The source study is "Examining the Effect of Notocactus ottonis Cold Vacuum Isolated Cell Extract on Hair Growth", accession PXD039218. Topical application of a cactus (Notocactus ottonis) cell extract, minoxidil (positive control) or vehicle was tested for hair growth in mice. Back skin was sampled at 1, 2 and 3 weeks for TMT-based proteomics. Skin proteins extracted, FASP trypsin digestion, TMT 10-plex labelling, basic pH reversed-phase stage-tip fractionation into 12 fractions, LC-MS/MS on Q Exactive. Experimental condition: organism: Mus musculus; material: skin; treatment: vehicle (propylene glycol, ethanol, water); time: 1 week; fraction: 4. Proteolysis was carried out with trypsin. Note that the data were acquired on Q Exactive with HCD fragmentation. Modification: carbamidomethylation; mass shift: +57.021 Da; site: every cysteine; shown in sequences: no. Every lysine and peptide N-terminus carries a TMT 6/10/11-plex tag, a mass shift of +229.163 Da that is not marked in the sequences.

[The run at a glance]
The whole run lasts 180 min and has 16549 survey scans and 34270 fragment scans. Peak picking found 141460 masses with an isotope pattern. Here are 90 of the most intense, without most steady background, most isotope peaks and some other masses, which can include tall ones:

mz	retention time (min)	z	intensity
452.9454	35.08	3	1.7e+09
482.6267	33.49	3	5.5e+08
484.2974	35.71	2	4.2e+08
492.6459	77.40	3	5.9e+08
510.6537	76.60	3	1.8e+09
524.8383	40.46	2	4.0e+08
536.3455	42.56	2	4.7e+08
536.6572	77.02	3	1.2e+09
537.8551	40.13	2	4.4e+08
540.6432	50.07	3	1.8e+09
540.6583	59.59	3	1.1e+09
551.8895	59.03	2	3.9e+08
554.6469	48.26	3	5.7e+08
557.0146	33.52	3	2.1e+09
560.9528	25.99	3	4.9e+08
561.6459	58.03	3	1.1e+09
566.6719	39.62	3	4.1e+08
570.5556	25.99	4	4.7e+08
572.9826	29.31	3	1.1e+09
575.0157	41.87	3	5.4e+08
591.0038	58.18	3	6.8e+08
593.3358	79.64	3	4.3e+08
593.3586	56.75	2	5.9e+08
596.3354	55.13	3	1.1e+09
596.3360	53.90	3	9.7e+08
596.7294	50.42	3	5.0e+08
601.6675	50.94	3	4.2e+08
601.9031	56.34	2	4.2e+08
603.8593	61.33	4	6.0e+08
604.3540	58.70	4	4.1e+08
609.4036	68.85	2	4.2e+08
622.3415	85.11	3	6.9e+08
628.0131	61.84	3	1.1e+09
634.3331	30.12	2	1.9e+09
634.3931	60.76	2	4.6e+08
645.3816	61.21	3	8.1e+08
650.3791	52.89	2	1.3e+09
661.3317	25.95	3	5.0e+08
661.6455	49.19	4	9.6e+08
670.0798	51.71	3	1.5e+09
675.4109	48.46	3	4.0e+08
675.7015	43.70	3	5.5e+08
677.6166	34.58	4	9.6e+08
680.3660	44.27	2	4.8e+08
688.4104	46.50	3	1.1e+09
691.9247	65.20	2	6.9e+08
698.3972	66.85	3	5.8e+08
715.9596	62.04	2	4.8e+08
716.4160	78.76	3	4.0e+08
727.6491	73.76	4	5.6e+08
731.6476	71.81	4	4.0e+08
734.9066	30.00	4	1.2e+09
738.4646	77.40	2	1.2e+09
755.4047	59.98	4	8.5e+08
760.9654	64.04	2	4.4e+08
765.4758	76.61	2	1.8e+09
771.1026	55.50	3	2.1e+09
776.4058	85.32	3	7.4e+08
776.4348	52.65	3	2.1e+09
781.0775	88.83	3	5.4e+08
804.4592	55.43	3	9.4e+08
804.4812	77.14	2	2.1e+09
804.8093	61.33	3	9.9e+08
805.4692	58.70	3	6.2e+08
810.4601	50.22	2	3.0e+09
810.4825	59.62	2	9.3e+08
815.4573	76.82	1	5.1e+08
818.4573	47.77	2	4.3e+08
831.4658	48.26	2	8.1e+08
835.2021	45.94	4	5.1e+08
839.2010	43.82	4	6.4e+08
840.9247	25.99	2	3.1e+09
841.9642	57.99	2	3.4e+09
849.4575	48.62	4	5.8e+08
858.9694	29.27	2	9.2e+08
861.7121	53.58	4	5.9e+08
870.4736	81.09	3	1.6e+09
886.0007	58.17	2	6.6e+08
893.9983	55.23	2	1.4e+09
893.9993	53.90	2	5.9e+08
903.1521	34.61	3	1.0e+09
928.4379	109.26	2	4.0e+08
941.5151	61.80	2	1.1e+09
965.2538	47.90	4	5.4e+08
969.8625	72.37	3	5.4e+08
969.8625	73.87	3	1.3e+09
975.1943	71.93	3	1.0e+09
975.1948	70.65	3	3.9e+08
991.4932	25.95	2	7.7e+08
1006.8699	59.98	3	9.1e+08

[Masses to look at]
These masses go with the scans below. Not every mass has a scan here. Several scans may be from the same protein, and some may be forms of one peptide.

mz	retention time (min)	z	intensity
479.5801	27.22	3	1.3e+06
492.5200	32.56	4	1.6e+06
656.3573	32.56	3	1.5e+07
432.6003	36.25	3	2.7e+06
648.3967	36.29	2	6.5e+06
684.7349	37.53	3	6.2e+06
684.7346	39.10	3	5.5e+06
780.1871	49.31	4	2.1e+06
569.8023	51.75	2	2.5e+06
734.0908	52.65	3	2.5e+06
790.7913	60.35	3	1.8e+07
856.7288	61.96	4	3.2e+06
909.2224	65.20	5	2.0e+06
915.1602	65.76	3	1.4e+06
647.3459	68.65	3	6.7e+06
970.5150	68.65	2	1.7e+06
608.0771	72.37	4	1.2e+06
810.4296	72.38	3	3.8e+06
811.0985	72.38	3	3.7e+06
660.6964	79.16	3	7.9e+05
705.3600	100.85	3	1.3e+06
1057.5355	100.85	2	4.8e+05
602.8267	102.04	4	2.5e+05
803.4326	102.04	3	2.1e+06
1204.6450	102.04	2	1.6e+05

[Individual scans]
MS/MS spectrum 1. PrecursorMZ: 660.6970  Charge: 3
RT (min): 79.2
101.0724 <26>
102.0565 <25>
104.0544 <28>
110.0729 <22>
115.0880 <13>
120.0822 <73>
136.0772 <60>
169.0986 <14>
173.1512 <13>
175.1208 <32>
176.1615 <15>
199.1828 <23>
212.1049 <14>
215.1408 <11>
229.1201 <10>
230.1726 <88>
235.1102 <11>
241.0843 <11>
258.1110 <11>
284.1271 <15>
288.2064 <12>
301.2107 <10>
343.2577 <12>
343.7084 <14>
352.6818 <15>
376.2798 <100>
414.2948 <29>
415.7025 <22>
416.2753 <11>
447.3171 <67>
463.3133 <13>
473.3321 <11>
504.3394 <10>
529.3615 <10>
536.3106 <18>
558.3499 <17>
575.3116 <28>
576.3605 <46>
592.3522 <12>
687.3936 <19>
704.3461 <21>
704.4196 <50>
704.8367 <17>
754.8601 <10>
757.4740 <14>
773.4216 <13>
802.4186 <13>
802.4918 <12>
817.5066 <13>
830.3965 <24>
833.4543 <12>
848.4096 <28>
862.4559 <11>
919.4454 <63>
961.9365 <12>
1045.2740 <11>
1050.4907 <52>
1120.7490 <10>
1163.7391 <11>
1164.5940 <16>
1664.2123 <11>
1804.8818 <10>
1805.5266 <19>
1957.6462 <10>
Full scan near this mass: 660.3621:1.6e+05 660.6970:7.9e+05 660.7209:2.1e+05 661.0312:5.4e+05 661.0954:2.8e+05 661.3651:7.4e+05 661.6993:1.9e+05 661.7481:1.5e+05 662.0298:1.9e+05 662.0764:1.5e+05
Labelled peaks: {"y1+": 376.2798, "y2+": 447.3171, "y3+": 576.3605, "y4+": 704.4196, "y5+": 817.5066, "b3+": 575.3116, "b6+": 848.4096, "b7+": 919.4454, "b8+": 1050.4907, "y3-H2O+": 558.3499, "y4-NH3+": 687.3936, "y4-H2O++": 343.7084, "b6-H2O+": 830.3965, "a2+": 416.2753, "Q immonium": 101.0724, "E immonium": 102.0565, "M immonium": 104.0544, "cleaved tag": 230.1726}
Matches:
1. DVMEGSAMLIQEAK: 99%
From: Talin-2 (Tln2, Q71LX4, Mus musculus)

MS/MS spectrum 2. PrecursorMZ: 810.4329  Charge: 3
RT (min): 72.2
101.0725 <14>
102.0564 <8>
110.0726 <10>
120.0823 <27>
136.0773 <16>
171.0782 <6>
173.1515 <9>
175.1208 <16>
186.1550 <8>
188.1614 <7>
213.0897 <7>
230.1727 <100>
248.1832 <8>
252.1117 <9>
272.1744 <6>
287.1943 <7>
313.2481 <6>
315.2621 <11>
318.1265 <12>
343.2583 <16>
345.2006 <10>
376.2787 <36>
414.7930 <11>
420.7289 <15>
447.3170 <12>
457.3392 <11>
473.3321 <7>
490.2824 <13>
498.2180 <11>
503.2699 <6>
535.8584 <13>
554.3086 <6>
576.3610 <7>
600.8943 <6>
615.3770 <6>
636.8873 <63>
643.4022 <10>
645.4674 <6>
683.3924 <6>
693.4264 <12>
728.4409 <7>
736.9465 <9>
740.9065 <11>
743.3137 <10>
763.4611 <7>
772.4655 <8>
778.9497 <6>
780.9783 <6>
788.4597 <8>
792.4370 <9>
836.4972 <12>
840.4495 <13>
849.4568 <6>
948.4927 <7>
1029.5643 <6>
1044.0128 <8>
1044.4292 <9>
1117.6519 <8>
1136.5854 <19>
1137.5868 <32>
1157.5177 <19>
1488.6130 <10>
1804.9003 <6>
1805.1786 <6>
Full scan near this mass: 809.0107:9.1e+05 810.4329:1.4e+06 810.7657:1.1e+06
Labelled peaks: {"y1+": 175.1208, "y3+": 498.2180, "y8+": 1044.4292, "y9+": 1157.5177, "y12+": 1488.6130, "y15++": 1044.0128, "b1+": 343.2583, "b3++": 414.7930, "b5++": 535.8584, "b7++": 636.8873, "b8++": 693.4264, "b9++": 736.9465, "b10++": 772.4655, "b11++": 836.4972, "y2-NH3+": 318.1265, "b9-NH3++": 728.4409, "b10-H2O++": 763.4611, "a1+": 315.2621, "Q immonium": 101.0725, "E immonium": 102.0564, "Y immonium": 136.0773, "cleaved tag": 230.1727}
Matches:
1. IQKLESDISAQMEYCR: 99%
From: Fibrinogen beta chain (Fgb, Q8K0E8, Mus musculus)

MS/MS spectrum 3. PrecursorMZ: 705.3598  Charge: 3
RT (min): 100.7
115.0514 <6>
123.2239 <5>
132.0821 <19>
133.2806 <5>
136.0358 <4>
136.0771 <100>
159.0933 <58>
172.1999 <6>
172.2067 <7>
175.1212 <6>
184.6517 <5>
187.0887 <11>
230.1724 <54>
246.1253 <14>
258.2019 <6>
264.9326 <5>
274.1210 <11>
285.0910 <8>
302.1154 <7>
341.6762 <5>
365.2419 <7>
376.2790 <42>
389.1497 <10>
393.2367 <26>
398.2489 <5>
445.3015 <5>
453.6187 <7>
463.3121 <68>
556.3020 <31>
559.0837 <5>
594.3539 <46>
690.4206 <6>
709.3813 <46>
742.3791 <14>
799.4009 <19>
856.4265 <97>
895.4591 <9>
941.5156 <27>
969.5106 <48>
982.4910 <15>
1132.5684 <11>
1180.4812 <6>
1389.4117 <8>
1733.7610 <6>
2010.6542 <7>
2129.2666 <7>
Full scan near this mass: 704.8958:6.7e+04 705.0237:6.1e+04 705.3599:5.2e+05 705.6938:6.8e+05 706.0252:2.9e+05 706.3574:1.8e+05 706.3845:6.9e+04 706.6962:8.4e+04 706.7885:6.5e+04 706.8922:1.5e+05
Labelled peaks: {"y1+": 376.2790, "y2+": 463.3121, "y3+": 594.3539, "y4+": 709.3813, "y5+": 895.4591, "y6+": 982.4910, "b1+": 393.2367, "b2+": 556.3020, "b3+": 742.3791, "b4+": 799.4009, "b5+": 856.4265, "b6+": 969.5106, "b7+": 1132.5684, "y2-H2O+": 445.3015, "a1+": 365.2419, "a6+": 941.5156, "internal GG": 115.0514, "internal SW-CO": 246.1253, "internal SW": 274.1210, "internal WD": 302.1154, "internal SWD": 389.1497, "Y immonium": 136.0771, "W immonium": 159.0933, "cleaved tag": 230.1724}
Matches:
1. YYWGGLYSWDMSK: 99%
From: Fibrinogen beta chain (Fgb, Q8K0E8, Mus musculus)

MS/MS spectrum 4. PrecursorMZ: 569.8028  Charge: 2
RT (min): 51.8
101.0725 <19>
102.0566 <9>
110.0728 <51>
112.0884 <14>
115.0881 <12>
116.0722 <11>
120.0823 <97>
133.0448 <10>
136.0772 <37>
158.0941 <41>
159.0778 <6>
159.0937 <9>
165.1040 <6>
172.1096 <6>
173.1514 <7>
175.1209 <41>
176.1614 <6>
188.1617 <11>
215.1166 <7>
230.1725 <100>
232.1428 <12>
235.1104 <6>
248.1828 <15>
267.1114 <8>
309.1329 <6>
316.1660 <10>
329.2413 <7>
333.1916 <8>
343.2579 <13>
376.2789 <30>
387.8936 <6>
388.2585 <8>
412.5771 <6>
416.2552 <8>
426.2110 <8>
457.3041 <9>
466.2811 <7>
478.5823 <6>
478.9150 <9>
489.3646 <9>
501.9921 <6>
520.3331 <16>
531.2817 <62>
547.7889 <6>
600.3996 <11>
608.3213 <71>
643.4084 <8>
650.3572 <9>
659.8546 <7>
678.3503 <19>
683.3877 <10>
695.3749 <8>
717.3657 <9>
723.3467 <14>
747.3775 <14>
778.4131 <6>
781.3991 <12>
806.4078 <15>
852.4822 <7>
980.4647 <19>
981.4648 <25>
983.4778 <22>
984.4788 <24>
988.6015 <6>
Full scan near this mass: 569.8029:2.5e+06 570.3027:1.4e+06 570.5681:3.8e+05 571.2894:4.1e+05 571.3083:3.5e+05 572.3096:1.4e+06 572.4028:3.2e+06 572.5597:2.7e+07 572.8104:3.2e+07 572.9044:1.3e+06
Labelled peaks: {"y1+": 175.1209, "y2+": 232.1428, "y3+": 333.1916, "y5+": 608.3213, "y6+": 723.3467, "b1+": 416.2552, "b2+": 531.2817, "b3+": 678.3503, "b4+": 806.4078, "y1-NH3+": 158.0941, "y2-NH3+": 215.1166, "y3-NH3+": 316.1660, "a1+": 388.2585, "a3+": 650.3572, "a4+": 778.4131, "Q immonium": 101.0725, "R-NH3 immonium": 112.0884, "F immonium": 120.0823, "W immonium": 159.0937, "cleaved tag": 230.1725}
Matches:
1. WDFQTGR: 99%
From: Pyruvate dehydrogenase phosphatase regulatory subunit, mitochondrial (Pdpr, Q7TSQ8, Mus musculus)

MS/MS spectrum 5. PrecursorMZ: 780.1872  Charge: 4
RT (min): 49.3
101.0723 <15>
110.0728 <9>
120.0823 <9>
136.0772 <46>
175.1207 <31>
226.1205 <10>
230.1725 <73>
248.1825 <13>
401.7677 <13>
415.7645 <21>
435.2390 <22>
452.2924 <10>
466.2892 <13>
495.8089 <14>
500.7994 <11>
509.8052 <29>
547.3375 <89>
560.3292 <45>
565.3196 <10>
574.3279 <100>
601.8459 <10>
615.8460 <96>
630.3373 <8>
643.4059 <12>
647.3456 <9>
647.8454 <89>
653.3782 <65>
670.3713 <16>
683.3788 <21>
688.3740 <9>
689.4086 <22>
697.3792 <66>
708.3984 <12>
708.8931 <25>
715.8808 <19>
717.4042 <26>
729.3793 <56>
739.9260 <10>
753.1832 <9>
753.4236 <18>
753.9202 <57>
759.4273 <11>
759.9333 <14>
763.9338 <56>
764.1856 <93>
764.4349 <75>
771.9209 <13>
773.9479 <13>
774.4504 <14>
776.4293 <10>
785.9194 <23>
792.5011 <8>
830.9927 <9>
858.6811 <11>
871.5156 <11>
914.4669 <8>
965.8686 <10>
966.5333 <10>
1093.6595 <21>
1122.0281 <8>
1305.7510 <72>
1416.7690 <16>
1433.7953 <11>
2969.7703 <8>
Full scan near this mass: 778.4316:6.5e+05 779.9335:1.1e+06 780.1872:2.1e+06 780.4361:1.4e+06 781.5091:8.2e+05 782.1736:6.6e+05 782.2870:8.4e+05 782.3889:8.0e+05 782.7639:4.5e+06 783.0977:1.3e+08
Labelled peaks: {"y1+": 175.1207, "y3+": 435.2390, "y4+": 792.5011, "y7+": 1093.6595, "y7++": 547.3375, "y9+": 1305.7510, "y9++": 653.3782, "y10++": 717.4042, "y11++": 773.9479, "b4++": 415.7645, "b5++": 466.2892, "b6++": 509.8052, "b7++": 574.3279, "b8++": 647.8454, "b9++": 729.3793, "b10++": 785.9194, "y10-H2O++": 708.3984, "y10-NH3++": 708.8931, "b6-H2O++": 500.7994, "b7-H2O++": 565.3196, "precursor-CH4SO++++": 763.9338, "internal QP": 226.1205, "internal LIQP": 452.2924, "internal PDTSIK": 871.5156, "Q immonium": 101.0723, "Y immonium": 136.0772, "cleaved tag": 230.1725, "precursor-CH4SO++++ isotope": 764.1856, "precursor-CH4SO++++ 2nd isotope": 764.4349, "y11++ isotope": 774.4504}
Matches:
1. KGGETSEM(+15.99)YLIQPDTSIKPYR selected as M+1: 99%
From: Fibrinogen beta chain (Fgb, Q8K0E8, Mus musculus)

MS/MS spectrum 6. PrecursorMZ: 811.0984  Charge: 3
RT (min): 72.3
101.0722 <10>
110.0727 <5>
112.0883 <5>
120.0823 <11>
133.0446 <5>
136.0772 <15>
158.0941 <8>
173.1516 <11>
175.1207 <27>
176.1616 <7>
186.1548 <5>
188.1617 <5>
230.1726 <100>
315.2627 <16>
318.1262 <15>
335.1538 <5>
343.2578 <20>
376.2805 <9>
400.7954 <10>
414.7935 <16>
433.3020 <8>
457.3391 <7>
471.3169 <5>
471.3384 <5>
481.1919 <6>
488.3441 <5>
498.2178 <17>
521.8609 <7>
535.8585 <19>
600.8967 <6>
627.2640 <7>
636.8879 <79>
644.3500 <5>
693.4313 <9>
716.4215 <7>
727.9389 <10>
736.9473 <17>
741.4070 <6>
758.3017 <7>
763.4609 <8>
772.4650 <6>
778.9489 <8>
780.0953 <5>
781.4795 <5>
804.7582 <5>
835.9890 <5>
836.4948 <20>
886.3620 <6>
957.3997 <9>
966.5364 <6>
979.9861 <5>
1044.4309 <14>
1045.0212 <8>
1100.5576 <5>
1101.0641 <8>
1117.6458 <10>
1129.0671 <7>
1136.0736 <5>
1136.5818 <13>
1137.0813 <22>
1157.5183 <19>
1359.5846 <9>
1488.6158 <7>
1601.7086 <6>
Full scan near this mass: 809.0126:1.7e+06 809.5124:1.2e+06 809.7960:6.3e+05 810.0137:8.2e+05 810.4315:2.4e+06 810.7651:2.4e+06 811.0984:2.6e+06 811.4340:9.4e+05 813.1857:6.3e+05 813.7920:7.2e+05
Labelled peaks: {"y1+": 175.1207, "y2+": 335.1538, "y3+": 498.2178, "y4+": 627.2640, "y5+": 758.3017, "y6+": 886.3620, "y7+": 957.3997, "y8+": 1044.4309, "y9+": 1157.5183, "y11+": 1359.5846, "y12+": 1488.6158, "y13+": 1601.7086, "y14++": 979.9861, "b1+": 343.2578, "b2+": 471.3169, "b3++": 414.7935, "b4++": 471.3384, "b5++": 535.8585, "b7++": 636.8879, "b8++": 693.4313, "b9++": 736.9473, "b10++": 772.4650, "b11++": 836.4948, "b13++": 966.5364, "y1-NH3+": 158.0941, "y2-NH3+": 318.1262, "y3-NH3+": 481.1919, "b9-H2O++": 727.9389, "b10-H2O++": 763.4609, "a1+": 315.2627, "precursor-NH3+++": 804.7582, "Q immonium": 101.0722, "R-NH3 immonium": 112.0883, "C(cam) immonium": 133.0446, "Y immonium": 136.0772, "cleaved tag": 230.1726}
Matches:
1. IQKLESDISAQMEYCR selected as M+2: 99%
From: Fibrinogen beta chain (Fgb, Q8K0E8, Mus musculus)

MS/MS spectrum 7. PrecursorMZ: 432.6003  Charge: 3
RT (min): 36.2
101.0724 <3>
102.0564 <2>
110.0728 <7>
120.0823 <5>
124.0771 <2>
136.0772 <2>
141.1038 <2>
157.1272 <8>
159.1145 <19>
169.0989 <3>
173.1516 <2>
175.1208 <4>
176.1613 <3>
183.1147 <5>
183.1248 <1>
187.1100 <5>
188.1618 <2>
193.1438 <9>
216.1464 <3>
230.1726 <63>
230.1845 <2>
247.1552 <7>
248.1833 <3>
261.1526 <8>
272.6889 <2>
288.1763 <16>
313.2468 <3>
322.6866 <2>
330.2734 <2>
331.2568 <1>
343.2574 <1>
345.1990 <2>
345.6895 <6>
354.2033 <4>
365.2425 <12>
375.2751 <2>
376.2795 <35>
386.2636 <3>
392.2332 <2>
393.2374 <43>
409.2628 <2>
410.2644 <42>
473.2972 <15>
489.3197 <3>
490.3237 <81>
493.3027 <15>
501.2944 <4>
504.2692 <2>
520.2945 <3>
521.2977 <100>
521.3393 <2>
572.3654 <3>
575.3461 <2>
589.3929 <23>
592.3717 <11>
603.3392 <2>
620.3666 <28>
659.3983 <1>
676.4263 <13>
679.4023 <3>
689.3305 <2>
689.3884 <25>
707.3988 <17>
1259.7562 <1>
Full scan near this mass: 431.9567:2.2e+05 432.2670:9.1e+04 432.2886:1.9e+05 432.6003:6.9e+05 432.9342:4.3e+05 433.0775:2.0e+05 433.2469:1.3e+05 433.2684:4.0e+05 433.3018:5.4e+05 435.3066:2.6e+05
Labelled peaks: {"y1+": 376.2795, "y2+": 490.3237, "y3+": 589.3929, "y4+": 676.4263, "b1+": 393.2374, "b2+": 521.2977, "b3+": 620.3666, "b4+": 707.3988, "y2-NH3+": 473.2972, "y3-NH3+": 572.3654, "y4-NH3+": 659.3983, "b2-NH3+": 504.2692, "b3-NH3+": 603.3392, "b4-H2O+": 689.3884, "a1+": 365.2425, "a2+": 493.3027, "a3+": 592.3717, "a4+": 679.4023, "internal VS-CO": 159.1145, "internal VS-H2O": 169.0989, "internal VS": 187.1100, "Q immonium": 101.0724, "Y immonium": 136.0772, "cleaved tag": 230.1726}
Matches:
1. YQVSVNK: 99%
From: Fibrinogen beta chain (Fgb, Q8K0E8, Mus musculus)

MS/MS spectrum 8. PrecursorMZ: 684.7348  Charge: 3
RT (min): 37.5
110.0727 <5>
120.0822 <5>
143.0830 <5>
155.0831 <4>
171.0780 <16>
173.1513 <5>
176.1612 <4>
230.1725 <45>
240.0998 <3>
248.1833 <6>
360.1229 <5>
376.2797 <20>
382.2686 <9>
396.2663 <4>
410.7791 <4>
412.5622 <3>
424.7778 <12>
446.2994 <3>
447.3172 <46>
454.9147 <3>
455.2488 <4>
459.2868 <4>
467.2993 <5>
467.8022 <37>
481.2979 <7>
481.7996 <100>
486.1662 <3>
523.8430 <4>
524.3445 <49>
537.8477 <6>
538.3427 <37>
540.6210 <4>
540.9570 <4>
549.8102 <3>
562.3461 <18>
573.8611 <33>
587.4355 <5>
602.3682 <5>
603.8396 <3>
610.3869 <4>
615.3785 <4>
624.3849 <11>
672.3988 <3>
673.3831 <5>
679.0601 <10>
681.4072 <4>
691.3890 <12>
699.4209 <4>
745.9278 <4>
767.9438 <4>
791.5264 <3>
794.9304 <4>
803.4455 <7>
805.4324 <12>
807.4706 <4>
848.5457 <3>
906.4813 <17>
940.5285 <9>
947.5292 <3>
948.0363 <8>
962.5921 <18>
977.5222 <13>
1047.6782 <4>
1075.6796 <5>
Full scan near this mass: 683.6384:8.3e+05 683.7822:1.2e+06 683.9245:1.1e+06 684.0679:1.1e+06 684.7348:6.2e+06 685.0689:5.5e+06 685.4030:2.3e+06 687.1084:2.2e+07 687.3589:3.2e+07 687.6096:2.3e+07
Labelled peaks: {"y1+": 376.2797, "y2+": 447.3172, "y3+": 562.3461, "y4+": 691.3890, "y5+": 805.4324, "y6+": 906.4813, "y7+": 977.5222, "b1+": 587.4355, "b3+": 791.5264, "b3++": 396.2663, "b4+": 848.5457, "b4++": 424.7778, "b5+": 962.5921, "b5++": 481.7996, "b6+": 1075.6796, "b6++": 538.3427, "b7++": 573.8611, "b8++": 624.3849, "b9++": 681.4072, "b10++": 745.9278, "b11++": 803.4455, "y4-H2O+": 673.3831, "b8-H2O++": 615.3785, "b9-H2O++": 672.3988, "b11-NH3++": 794.9304, "a6+": 1047.6782, "precursor-NH3+++": 679.0601, "F immonium": 120.0822, "cleaved tag": 230.1725}
Matches:
1. KGFGNIATNEDAK: 99%
From: Fibrinogen beta chain (Fgb, Q8K0E8, Mus musculus)

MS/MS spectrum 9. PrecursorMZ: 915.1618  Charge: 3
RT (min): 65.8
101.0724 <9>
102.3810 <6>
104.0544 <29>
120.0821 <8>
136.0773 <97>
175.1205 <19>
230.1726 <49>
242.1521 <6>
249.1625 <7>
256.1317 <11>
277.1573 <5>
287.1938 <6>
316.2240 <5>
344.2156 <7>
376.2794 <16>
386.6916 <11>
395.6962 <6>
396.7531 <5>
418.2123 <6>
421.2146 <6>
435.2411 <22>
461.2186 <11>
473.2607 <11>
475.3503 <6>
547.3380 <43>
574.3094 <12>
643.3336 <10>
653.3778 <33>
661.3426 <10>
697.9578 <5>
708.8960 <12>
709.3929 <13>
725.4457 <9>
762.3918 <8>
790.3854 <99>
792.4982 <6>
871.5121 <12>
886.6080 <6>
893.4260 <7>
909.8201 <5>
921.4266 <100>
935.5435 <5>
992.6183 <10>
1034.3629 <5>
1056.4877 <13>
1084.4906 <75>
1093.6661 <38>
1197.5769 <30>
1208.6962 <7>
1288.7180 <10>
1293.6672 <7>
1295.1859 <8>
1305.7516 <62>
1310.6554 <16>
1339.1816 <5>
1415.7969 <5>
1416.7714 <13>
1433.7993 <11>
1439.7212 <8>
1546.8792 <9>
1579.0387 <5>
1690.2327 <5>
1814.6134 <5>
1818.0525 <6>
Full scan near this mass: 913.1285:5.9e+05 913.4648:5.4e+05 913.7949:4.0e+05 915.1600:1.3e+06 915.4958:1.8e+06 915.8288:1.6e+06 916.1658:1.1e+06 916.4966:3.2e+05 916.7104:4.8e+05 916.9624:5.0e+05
Labelled peaks: {"y1+": 175.1205, "y3+": 435.2411, "y4+": 792.4982, "y4++": 396.7531, "y6+": 992.6183, "y7+": 1093.6661, "y7++": 547.3380, "y8+": 1208.6962, "y9+": 1305.7516, "y9++": 653.3778, "y10+": 1433.7993, "y11+": 1546.8792, "b1+": 287.1938, "b2+": 344.2156, "b3+": 473.2607, "b4+": 574.3094, "b5+": 661.3426, "b6+": 790.3854, "b7+": 921.4266, "b8+": 1084.4906, "b9+": 1197.5769, "b10+": 1310.6554, "y3-NH3+": 418.2123, "y9-NH3+": 1288.7180, "y10-H2O+": 1415.7969, "y10-NH3+": 1416.7714, "y10-NH3++": 708.8960, "b5-H2O+": 643.3336, "a2+": 316.2240, "a6+": 762.3918, "a7+": 893.4260, "internal IQ": 242.1521, "internal YL-CO": 249.1625, "internal YL": 277.1573, "internal PDTSIK": 871.5121, "Q immonium": 101.0724, "M immonium": 104.0544, "Y immonium": 136.0773, "cleaved tag": 230.1726, "y10-NH3++ isotope": 709.3929}
Matches:
1. GGETSEMYLIQPDTSIKPYR: 99%
From: Fibrinogen beta chain (Fgb, Q8K0E8, Mus musculus)

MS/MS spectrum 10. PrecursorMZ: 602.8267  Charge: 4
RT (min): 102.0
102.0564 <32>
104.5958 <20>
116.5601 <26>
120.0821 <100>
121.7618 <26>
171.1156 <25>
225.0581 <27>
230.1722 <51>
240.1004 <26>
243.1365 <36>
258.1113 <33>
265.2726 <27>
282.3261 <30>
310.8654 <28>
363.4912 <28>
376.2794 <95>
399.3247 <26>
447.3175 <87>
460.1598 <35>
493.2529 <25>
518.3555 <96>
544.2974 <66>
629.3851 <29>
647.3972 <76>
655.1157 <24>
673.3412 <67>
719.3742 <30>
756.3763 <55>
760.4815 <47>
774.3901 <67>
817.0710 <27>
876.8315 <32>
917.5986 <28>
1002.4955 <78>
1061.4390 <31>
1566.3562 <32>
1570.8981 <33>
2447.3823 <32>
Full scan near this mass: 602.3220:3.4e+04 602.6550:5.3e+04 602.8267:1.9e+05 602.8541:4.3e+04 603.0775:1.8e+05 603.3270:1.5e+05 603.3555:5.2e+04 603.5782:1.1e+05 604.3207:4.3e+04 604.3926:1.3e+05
Labelled peaks: {"y1+": 376.2794, "y2+": 447.3175, "y3+": 518.3555, "y4+": 647.3972, "y5+": 760.4815, "b3+": 544.2974, "b4+": 673.3412, "b5+": 774.3901, "b7+": 1002.4955, "y4-H2O+": 629.3851, "b5-H2O+": 756.3763, "internal EQ-H2O": 240.1004, "internal LE": 243.1365, "internal EQ": 258.1113, "E immonium": 102.0564, "F immonium": 120.0821, "cleaved tag": 230.1722}
Matches:
1. QADETLDFEEQILEAAK: 99%
From: Talin-2 (Tln2, Q71LX4, Mus musculus)

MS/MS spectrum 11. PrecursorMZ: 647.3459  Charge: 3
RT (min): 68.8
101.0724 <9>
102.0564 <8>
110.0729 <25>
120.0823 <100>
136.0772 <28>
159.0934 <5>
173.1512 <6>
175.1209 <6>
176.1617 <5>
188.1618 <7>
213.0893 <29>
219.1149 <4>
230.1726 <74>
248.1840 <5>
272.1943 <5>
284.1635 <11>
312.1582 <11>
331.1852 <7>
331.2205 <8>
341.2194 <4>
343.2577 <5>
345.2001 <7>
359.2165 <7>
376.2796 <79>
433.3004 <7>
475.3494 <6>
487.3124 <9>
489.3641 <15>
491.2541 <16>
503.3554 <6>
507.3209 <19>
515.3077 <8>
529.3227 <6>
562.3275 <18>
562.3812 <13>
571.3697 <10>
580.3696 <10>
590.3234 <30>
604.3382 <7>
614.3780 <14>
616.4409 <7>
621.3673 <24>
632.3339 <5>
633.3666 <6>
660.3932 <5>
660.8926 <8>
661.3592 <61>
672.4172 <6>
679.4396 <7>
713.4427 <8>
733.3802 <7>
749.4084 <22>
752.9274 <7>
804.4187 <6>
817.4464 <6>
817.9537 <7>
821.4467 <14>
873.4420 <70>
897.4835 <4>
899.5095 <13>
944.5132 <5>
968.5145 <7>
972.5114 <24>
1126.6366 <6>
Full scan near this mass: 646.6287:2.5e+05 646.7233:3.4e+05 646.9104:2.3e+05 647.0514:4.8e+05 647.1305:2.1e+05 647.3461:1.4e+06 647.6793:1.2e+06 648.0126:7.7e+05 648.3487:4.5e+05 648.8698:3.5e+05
Labelled peaks: {"y1+": 376.2796, "y2+": 507.3209, "y3+": 621.3673, "y5+": 821.4467, "y6+": 968.5145, "b1+": 331.2205, "b2+": 491.2541, "b3+": 590.3234, "b4+": 661.3592, "b6+": 873.4420, "b7+": 972.5114, "y3-NH3+": 604.3382, "y4-NH3+": 733.3802, "y5-NH3+": 804.4187, "a3+": 562.3275, "a4+": 633.3666, "a7+": 944.5132, "internal PD": 213.0893, "internal FA": 219.1149, "internal PDV": 312.1582, "E immonium": 102.0564, "F immonium": 120.0823, "cleaved tag": 230.1726}
Matches:
1. TCVAPDVFAENMK: 99%
From: Hydroxymethylglutaryl-CoA synthase, cytoplasmic (Hmgcs1, Q8JZK9, Mus musculus)

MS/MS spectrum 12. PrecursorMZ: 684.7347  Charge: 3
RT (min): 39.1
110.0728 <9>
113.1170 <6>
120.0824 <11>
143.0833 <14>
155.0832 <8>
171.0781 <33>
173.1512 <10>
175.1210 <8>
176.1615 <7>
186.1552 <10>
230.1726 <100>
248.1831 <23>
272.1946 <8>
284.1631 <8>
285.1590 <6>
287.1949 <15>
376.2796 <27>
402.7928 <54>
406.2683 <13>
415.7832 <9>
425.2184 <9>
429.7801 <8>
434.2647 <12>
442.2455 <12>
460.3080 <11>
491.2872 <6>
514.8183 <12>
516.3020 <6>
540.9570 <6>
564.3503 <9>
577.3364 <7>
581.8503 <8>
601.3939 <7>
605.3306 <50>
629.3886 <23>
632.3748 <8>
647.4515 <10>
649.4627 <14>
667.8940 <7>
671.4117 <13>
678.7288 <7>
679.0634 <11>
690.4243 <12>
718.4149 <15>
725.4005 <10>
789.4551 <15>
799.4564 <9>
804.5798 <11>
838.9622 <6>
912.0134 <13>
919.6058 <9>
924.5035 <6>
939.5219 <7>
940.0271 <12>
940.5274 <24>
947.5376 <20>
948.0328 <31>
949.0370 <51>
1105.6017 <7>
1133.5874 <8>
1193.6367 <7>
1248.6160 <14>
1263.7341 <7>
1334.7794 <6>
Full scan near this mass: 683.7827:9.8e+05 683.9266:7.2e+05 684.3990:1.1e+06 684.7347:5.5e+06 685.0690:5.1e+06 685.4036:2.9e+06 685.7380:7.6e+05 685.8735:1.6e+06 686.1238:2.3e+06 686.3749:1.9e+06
Labelled peaks: {"y1+": 376.2796, "y3+": 804.5798, "y3++": 402.7928, "y4+": 919.6058, "y4++": 460.3080, "y6++": 581.8503, "y7+": 1263.7341, "y7++": 632.3748, "y8+": 1334.7794, "y8++": 667.8940, "b1+": 287.1949, "b2+": 434.2647, "b3+": 491.2872, "b4+": 605.3306, "b5+": 718.4149, "b6+": 789.4551, "b9+": 1133.5874, "b10+": 1248.6160, "b12++": 838.9622, "a2+": 406.2683, "a4+": 577.3364, "a5+": 690.4243, "a9+": 1105.6017, "precursor-H2O+++": 678.7288, "precursor-NH3+++": 679.0634, "internal GNI": 285.1590, "F immonium": 120.0824, "cleaved tag": 230.1726}
Matches:
1. GFGNIATNEDAKK: 99%
From: Fibrinogen beta chain (Fgb, Q8K0E8, Mus musculus)

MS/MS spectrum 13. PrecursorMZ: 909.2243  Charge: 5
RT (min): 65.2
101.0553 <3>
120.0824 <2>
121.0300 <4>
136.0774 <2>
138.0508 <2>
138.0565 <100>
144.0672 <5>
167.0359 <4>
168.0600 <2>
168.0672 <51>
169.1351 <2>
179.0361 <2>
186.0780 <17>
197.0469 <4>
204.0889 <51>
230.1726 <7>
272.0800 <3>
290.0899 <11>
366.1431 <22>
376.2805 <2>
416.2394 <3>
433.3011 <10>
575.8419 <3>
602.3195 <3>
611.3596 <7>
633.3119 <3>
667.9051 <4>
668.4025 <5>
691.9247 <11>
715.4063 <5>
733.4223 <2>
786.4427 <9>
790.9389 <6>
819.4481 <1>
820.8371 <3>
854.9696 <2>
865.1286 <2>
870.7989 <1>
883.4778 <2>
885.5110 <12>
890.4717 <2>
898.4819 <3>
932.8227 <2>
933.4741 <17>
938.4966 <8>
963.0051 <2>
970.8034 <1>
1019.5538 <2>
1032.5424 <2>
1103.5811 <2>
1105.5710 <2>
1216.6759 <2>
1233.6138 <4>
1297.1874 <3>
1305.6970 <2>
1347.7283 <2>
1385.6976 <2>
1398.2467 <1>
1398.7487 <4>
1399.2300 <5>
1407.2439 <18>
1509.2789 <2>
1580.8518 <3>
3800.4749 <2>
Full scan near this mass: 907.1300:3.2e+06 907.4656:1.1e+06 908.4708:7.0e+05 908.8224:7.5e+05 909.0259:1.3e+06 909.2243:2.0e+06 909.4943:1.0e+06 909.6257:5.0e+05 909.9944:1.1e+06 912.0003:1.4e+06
Labelled peaks: {"b7++": 575.8419, "b8++": 611.3596, "b9++": 667.9051, "b10++": 733.4223, "b11+": 1580.8518, "b11++": 790.9389, "b12++": 819.4481, "b13++": 854.9696, "b14++": 898.4819, "ox HexNAc fragment": 138.0565, "ox HexNAc fragment": 144.0672, "ox HexNAc-2H2O": 168.0672, "ox HexNAc-H2O": 186.0780, "ox HexNAc": 204.0889, "ox HexHexNAc": 366.1431, "Y0+++": 870.7989, "Y1+++": 938.4966, "Y0++": 1305.6970, "Y1++": 1407.2439, "Y immonium": 136.0774, "cleaved tag": 230.1726, "b9++ isotope": 668.4025}
Matches:
1. YKGTAGNALMDGASQLVGENR with an N-glycan of about 1931 Da, composition not settled, taking the precursor as the M+1 isotope peak: 90%
From: Fibrinogen beta chain (Fgb, Q8K0E8, Mus musculus)

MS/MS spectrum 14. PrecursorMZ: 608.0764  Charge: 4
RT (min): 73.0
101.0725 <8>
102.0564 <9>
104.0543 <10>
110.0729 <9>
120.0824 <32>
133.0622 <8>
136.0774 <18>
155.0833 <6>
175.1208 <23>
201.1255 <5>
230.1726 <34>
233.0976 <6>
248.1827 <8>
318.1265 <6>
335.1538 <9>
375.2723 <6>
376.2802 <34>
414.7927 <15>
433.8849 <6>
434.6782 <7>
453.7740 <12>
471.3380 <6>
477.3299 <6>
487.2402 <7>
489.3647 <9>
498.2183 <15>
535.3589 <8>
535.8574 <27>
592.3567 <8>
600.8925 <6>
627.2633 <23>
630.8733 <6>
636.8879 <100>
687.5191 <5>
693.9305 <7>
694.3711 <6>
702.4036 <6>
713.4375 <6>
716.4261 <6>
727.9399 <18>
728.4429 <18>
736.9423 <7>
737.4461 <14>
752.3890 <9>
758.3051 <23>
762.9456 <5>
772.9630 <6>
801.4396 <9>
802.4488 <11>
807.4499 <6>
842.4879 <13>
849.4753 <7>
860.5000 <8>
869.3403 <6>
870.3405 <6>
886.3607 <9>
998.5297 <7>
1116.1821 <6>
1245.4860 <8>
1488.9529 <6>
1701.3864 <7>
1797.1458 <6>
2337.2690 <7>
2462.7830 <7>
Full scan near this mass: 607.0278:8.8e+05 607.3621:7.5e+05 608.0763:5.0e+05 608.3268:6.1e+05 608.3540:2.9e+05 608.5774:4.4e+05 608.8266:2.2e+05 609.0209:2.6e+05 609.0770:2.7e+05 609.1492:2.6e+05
Same neutral mass as scan 2, at another charge. The peaks in common include scan 2's b3++, b5++, b7++, b9++, y1+ and y3+.
Labelled peaks: {"y1+": 175.1208, "y2+": 335.1538, "y3+": 498.2183, "y4+": 627.2633, "y5+": 758.3051, "y6+": 886.3607, "b3++": 414.7927, "b4++": 471.3380, "b5++": 535.8574, "b7++": 636.8879, "b9++": 736.9423, "y2-NH3+": 318.1265, "y6-NH3+": 869.3403, "y6-H2O++": 434.6782, "b9-H2O++": 727.9399, "internal IS": 201.1255, "Q immonium": 101.0725, "E immonium": 102.0564, "M immonium": 104.0543, "Y immonium": 136.0774, "cleaved tag": 230.1726, "b9-H2O++ isotope": 728.4429, "y6-NH3+ isotope": 870.3405}
Matches:
1. IQKLESDISAQMEYCR: 99%
From: Fibrinogen beta chain (Fgb, Q8K0E8, Mus musculus)

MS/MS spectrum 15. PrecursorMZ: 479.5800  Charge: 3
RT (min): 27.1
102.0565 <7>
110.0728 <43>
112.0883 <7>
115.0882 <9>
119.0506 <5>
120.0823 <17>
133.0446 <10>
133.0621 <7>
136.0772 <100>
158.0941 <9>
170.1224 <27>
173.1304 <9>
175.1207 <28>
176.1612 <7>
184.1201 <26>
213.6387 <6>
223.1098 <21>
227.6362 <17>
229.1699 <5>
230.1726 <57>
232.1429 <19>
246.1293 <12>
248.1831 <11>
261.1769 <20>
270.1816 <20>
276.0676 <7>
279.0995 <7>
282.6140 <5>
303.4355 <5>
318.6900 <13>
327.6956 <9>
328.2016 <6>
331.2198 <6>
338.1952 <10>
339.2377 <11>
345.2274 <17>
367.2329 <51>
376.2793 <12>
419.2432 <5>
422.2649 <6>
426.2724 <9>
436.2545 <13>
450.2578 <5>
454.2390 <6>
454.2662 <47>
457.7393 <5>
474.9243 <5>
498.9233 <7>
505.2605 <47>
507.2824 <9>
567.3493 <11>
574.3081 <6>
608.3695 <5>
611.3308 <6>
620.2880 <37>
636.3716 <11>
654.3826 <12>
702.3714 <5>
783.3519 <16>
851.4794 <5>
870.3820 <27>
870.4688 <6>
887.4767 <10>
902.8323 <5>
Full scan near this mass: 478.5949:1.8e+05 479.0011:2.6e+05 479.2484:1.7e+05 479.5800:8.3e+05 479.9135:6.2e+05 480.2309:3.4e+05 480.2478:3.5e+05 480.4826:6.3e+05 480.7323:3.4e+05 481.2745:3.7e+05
Labelled peaks: {"y1+": 175.1207, "y2+": 232.1429, "y3+": 345.2274, "y4+": 505.2605, "y5+": 620.2880, "y6+": 783.3519, "y7+": 870.3820, "b1+": 367.2329, "b1++": 184.1201, "b2+": 454.2662, "b2++": 227.6362, "b3+": 567.3493, "b4+": 654.3826, "b4++": 327.6956, "y1-NH3+": 158.0941, "y3-NH3+": 328.2016, "b2-H2O+": 436.2545, "b4-H2O+": 636.3716, "b4-H2O++": 318.6900, "b6-H2O++": 457.7393, "a1+": 339.2377, "a2+": 426.2724, "internal DC": 276.0676, "internal YD": 279.0995, "H immonium": 110.0728, "R-NH3 immonium": 112.0883, "C(cam) immonium": 133.0446, "Y immonium": 136.0772, "cleaved tag": 230.1726}
Matches:
1. HSLSYDCIGR: 99%
From: Hydroxymethylglutaryl-CoA synthase, cytoplasmic (Hmgcs1, Q8JZK9, Mus musculus)

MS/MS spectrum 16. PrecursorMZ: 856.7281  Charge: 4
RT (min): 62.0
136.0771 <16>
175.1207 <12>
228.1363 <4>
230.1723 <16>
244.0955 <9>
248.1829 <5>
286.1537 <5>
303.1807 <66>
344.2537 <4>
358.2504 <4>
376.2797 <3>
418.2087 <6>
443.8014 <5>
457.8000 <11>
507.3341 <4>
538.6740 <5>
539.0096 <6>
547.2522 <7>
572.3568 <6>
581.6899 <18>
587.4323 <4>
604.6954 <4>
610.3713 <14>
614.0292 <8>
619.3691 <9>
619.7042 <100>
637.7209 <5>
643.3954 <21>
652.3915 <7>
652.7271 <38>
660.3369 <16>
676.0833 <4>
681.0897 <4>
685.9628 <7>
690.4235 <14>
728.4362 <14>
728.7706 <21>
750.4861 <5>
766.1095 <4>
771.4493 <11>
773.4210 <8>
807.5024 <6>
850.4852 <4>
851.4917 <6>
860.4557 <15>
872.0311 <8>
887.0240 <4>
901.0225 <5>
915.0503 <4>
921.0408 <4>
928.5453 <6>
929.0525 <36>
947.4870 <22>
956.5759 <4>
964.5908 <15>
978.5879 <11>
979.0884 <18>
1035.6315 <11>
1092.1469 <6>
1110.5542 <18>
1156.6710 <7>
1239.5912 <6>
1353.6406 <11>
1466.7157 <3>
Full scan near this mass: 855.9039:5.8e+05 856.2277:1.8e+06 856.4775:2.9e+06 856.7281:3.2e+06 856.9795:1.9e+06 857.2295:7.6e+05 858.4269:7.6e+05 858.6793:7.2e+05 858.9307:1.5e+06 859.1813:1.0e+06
Labelled peaks: {"y1+": 175.1207, "y2+": 303.1807, "y3+": 418.2087, "y4+": 547.2522, "y5+": 660.3369, "y6+": 773.4210, "y7+": 860.4557, "y8+": 947.4870, "y9+": 1110.5542, "y10+": 1239.5912, "y11+": 1353.6406, "y12+": 1466.7157, "b1+": 587.4323, "b2++": 358.2504, "b4++": 457.8000, "b5++": 507.3341, "b6++": 685.9628, "b7++": 750.4861, "b8++": 807.5024, "b8+++": 538.6740, "b9++": 872.0311, "b9+++": 581.6899, "b10++": 929.0525, "b10+++": 619.7042, "b11++": 978.5879, "b11+++": 652.7271, "b12+++": 690.4235, "b13++": 1092.1469, "b13+++": 728.4362, "b14++": 1156.6710, "b14+++": 771.4493, "y2-NH3+": 286.1537, "internal QV": 228.1363, "internal EN": 244.0955, "Y immonium": 136.0771, "cleaved tag": 230.1723, "b8+++ isotope": 539.0096, "b13+++ isotope": 728.7706, "b11++ isotope": 979.0884}
Matches:
1. KQAQVKENENVINEYSSILEDQR selected as M+2: 99%
From: Fibrinogen beta chain (Fgb, Q8K0E8, Mus musculus)

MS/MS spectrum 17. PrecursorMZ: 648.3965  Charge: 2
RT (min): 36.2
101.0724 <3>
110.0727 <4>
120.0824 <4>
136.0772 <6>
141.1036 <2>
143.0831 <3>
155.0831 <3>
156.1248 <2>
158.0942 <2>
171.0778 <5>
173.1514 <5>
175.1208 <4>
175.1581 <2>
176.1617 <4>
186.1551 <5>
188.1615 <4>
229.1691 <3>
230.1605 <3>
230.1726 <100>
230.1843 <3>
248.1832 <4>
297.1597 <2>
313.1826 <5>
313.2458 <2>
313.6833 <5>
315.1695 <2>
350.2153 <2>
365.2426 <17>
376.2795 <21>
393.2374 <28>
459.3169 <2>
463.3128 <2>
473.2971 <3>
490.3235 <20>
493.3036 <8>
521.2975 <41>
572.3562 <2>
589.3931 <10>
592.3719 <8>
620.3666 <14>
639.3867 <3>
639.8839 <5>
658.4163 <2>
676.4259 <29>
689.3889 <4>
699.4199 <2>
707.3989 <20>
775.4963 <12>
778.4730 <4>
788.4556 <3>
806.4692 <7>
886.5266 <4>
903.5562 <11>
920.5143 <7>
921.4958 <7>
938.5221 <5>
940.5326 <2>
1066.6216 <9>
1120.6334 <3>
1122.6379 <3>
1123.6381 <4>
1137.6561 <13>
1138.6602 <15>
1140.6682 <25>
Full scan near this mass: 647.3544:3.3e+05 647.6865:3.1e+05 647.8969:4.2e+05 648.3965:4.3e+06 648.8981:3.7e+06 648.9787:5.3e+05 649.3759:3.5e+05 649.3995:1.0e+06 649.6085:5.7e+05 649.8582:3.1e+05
Same neutral mass as scan 7, in a different charge state and at about the same time. Shared peaks include that scan's b1+, b2+, b3+, b4+, y1+, y2+, y3+ and y4+.
Labelled peaks: {"y1+": 376.2795, "y2+": 490.3235, "y3+": 589.3931, "y4+": 676.4259, "y5+": 775.4963, "y6+": 903.5562, "b1+": 393.2374, "b2+": 521.2975, "b3+": 620.3666, "b4+": 707.3989, "b5+": 806.4692, "b6+": 920.5143, "y2-NH3+": 473.2971, "y4-H2O+": 658.4163, "y6-NH3+": 886.5266, "b4-H2O+": 689.3889, "b5-H2O+": 788.4556, "a1+": 365.2426, "a2+": 493.3036, "a3+": 592.3719, "a5+": 778.4730, "precursor-H2O++": 639.3867, "precursor-NH3++": 639.8839, "internal QVS-H2O": 297.1597, "internal QVS": 315.1695, "Q immonium": 101.0724, "Y immonium": 136.0772, "cleaved tag": 230.1726}
Matches:
1. YQVSVNK: 99%
From: Fibrinogen beta chain (Fgb, Q8K0E8, Mus musculus)

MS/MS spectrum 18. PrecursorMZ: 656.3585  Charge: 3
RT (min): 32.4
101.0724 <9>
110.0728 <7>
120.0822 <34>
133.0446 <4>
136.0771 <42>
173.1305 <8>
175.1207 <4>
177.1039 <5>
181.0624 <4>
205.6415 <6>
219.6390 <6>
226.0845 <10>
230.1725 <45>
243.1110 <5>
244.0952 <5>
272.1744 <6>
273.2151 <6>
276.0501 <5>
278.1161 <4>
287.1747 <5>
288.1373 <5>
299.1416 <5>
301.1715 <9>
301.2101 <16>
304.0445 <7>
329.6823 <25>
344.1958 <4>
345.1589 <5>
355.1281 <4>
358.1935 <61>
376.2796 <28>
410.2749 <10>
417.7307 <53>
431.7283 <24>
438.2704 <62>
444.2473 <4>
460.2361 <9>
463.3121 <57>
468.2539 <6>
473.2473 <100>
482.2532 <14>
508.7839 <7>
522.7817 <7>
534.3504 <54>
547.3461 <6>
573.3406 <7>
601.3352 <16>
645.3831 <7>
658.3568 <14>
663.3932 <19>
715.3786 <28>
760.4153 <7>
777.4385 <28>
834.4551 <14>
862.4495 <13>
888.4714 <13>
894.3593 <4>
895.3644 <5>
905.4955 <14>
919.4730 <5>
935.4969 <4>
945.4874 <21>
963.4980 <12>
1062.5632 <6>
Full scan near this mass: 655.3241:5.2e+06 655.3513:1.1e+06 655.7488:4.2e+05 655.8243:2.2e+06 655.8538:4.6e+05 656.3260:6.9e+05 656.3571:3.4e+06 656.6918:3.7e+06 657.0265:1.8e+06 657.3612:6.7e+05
Labelled peaks: {"y1+": 376.2796, "y2+": 463.3121, "y3+": 534.3504, "y4+": 663.3932, "y5+": 777.4385, "y6+": 905.4955, "b1+": 301.2101, "b2+": 438.2704, "b2++": 219.6390, "b3+": 601.3352, "b3++": 301.1715, "b4+": 658.3568, "b4++": 329.6823, "b5+": 715.3786, "b5++": 358.1935, "b6+": 862.4495, "b6++": 431.7283, "b7+": 963.4980, "b7++": 482.2532, "b8+": 1062.5632, "y4-H2O+": 645.3831, "y5-NH3+": 760.4153, "y6-NH3+": 888.4714, "y6-H2O++": 444.2473, "b7-H2O+": 945.4874, "b7-H2O++": 473.2473, "b8-H2O++": 522.7817, "a1+": 273.2151, "a2+": 410.2749, "a3+": 573.3406, "a6+": 834.4551, "a7+": 935.4969, "internal NE-H2O": 226.0845, "internal QN": 243.1110, "internal NE": 244.0952, "internal YGG": 278.1161, "Q immonium": 101.0724, "H immonium": 110.0728, "F immonium": 120.0822, "Y immonium": 136.0771, "cleaved tag": 230.1725}
Matches:
1. AHYGGFTVQNEASK: 99%
From: Fibrinogen beta chain (Fgb, Q8K0E8, Mus musculus)

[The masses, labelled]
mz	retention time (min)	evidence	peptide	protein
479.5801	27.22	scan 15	HSLSYDCIGR	Hmgcs1
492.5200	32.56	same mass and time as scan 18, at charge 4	AHYGGFTVQNEASK	Fgb
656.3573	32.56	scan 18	AHYGGFTVQNEASK	Fgb
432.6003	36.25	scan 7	YQVSVNK	Fgb
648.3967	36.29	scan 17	YQVSVNK	Fgb
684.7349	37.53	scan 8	KGFGNIATNEDAK	Fgb
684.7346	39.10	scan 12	GFGNIATNEDAKK	Fgb
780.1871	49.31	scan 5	KGGETSEM(+15.99)YLIQPDTSIKPYR selected as M+1	Fgb
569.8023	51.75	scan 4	WDFQTGR	Pdpr
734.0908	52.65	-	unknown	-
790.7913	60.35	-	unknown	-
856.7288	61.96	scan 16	KQAQVKENENVINEYSSILEDQR selected as M+2	Fgb
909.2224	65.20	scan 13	YKGTAGNALMDGASQLVGENR with an N-glycan of about 1931 Da, composition not settled, taking the precursor as the M+1 isotope peak	Fgb
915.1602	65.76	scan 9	GGETSEMYLIQPDTSIKPYR	Fgb
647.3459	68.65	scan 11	TCVAPDVFAENMK	Hmgcs1
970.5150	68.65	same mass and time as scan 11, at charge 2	TCVAPDVFAENMK	Hmgcs1
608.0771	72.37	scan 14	IQKLESDISAQMEYCR	Fgb
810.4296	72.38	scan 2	IQKLESDISAQMEYCR	Fgb
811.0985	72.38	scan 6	IQKLESDISAQMEYCR selected as M+2	Fgb
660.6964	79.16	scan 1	DVMEGSAMLIQEAK	Tln2
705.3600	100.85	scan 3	YYWGGLYSWDMSK	Fgb
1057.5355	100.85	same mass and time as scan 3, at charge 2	YYWGGLYSWDMSK	Fgb
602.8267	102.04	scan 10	QADETLDFEEQILEAAK	Tln2
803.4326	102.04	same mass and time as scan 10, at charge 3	QADETLDFEEQILEAAK	Tln2
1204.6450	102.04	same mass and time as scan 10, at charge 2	QADETLDFEEQILEAAK	Tln2

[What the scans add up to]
- Scans 1 and 10: 2 peptides of Talin-2 (Tln2, Q71LX4, Mus musculus). These scans cover residues 1160-1173 and 2246-2262 of its 2375 residues.
- Scans 2, 3, 5, 6, 7, 8, 9, 12, 13, 14, 16, 17 and 18: 10 peptides of Fibrinogen beta chain (Fgb, Q8K0E8, Mus musculus). These scans cover residues 148-170, 199-214, 237-257, 291-304, 344-385 and 436-448 of its 481 residues.
- Scans 11 and 15: 2 peptides of Hydroxymethylglutaryl-CoA synthase, cytoplasmic (Hmgcs1, Q8JZK9, Mus musculus). These scans cover residues 80-89 and 416-428 of its 520 residues.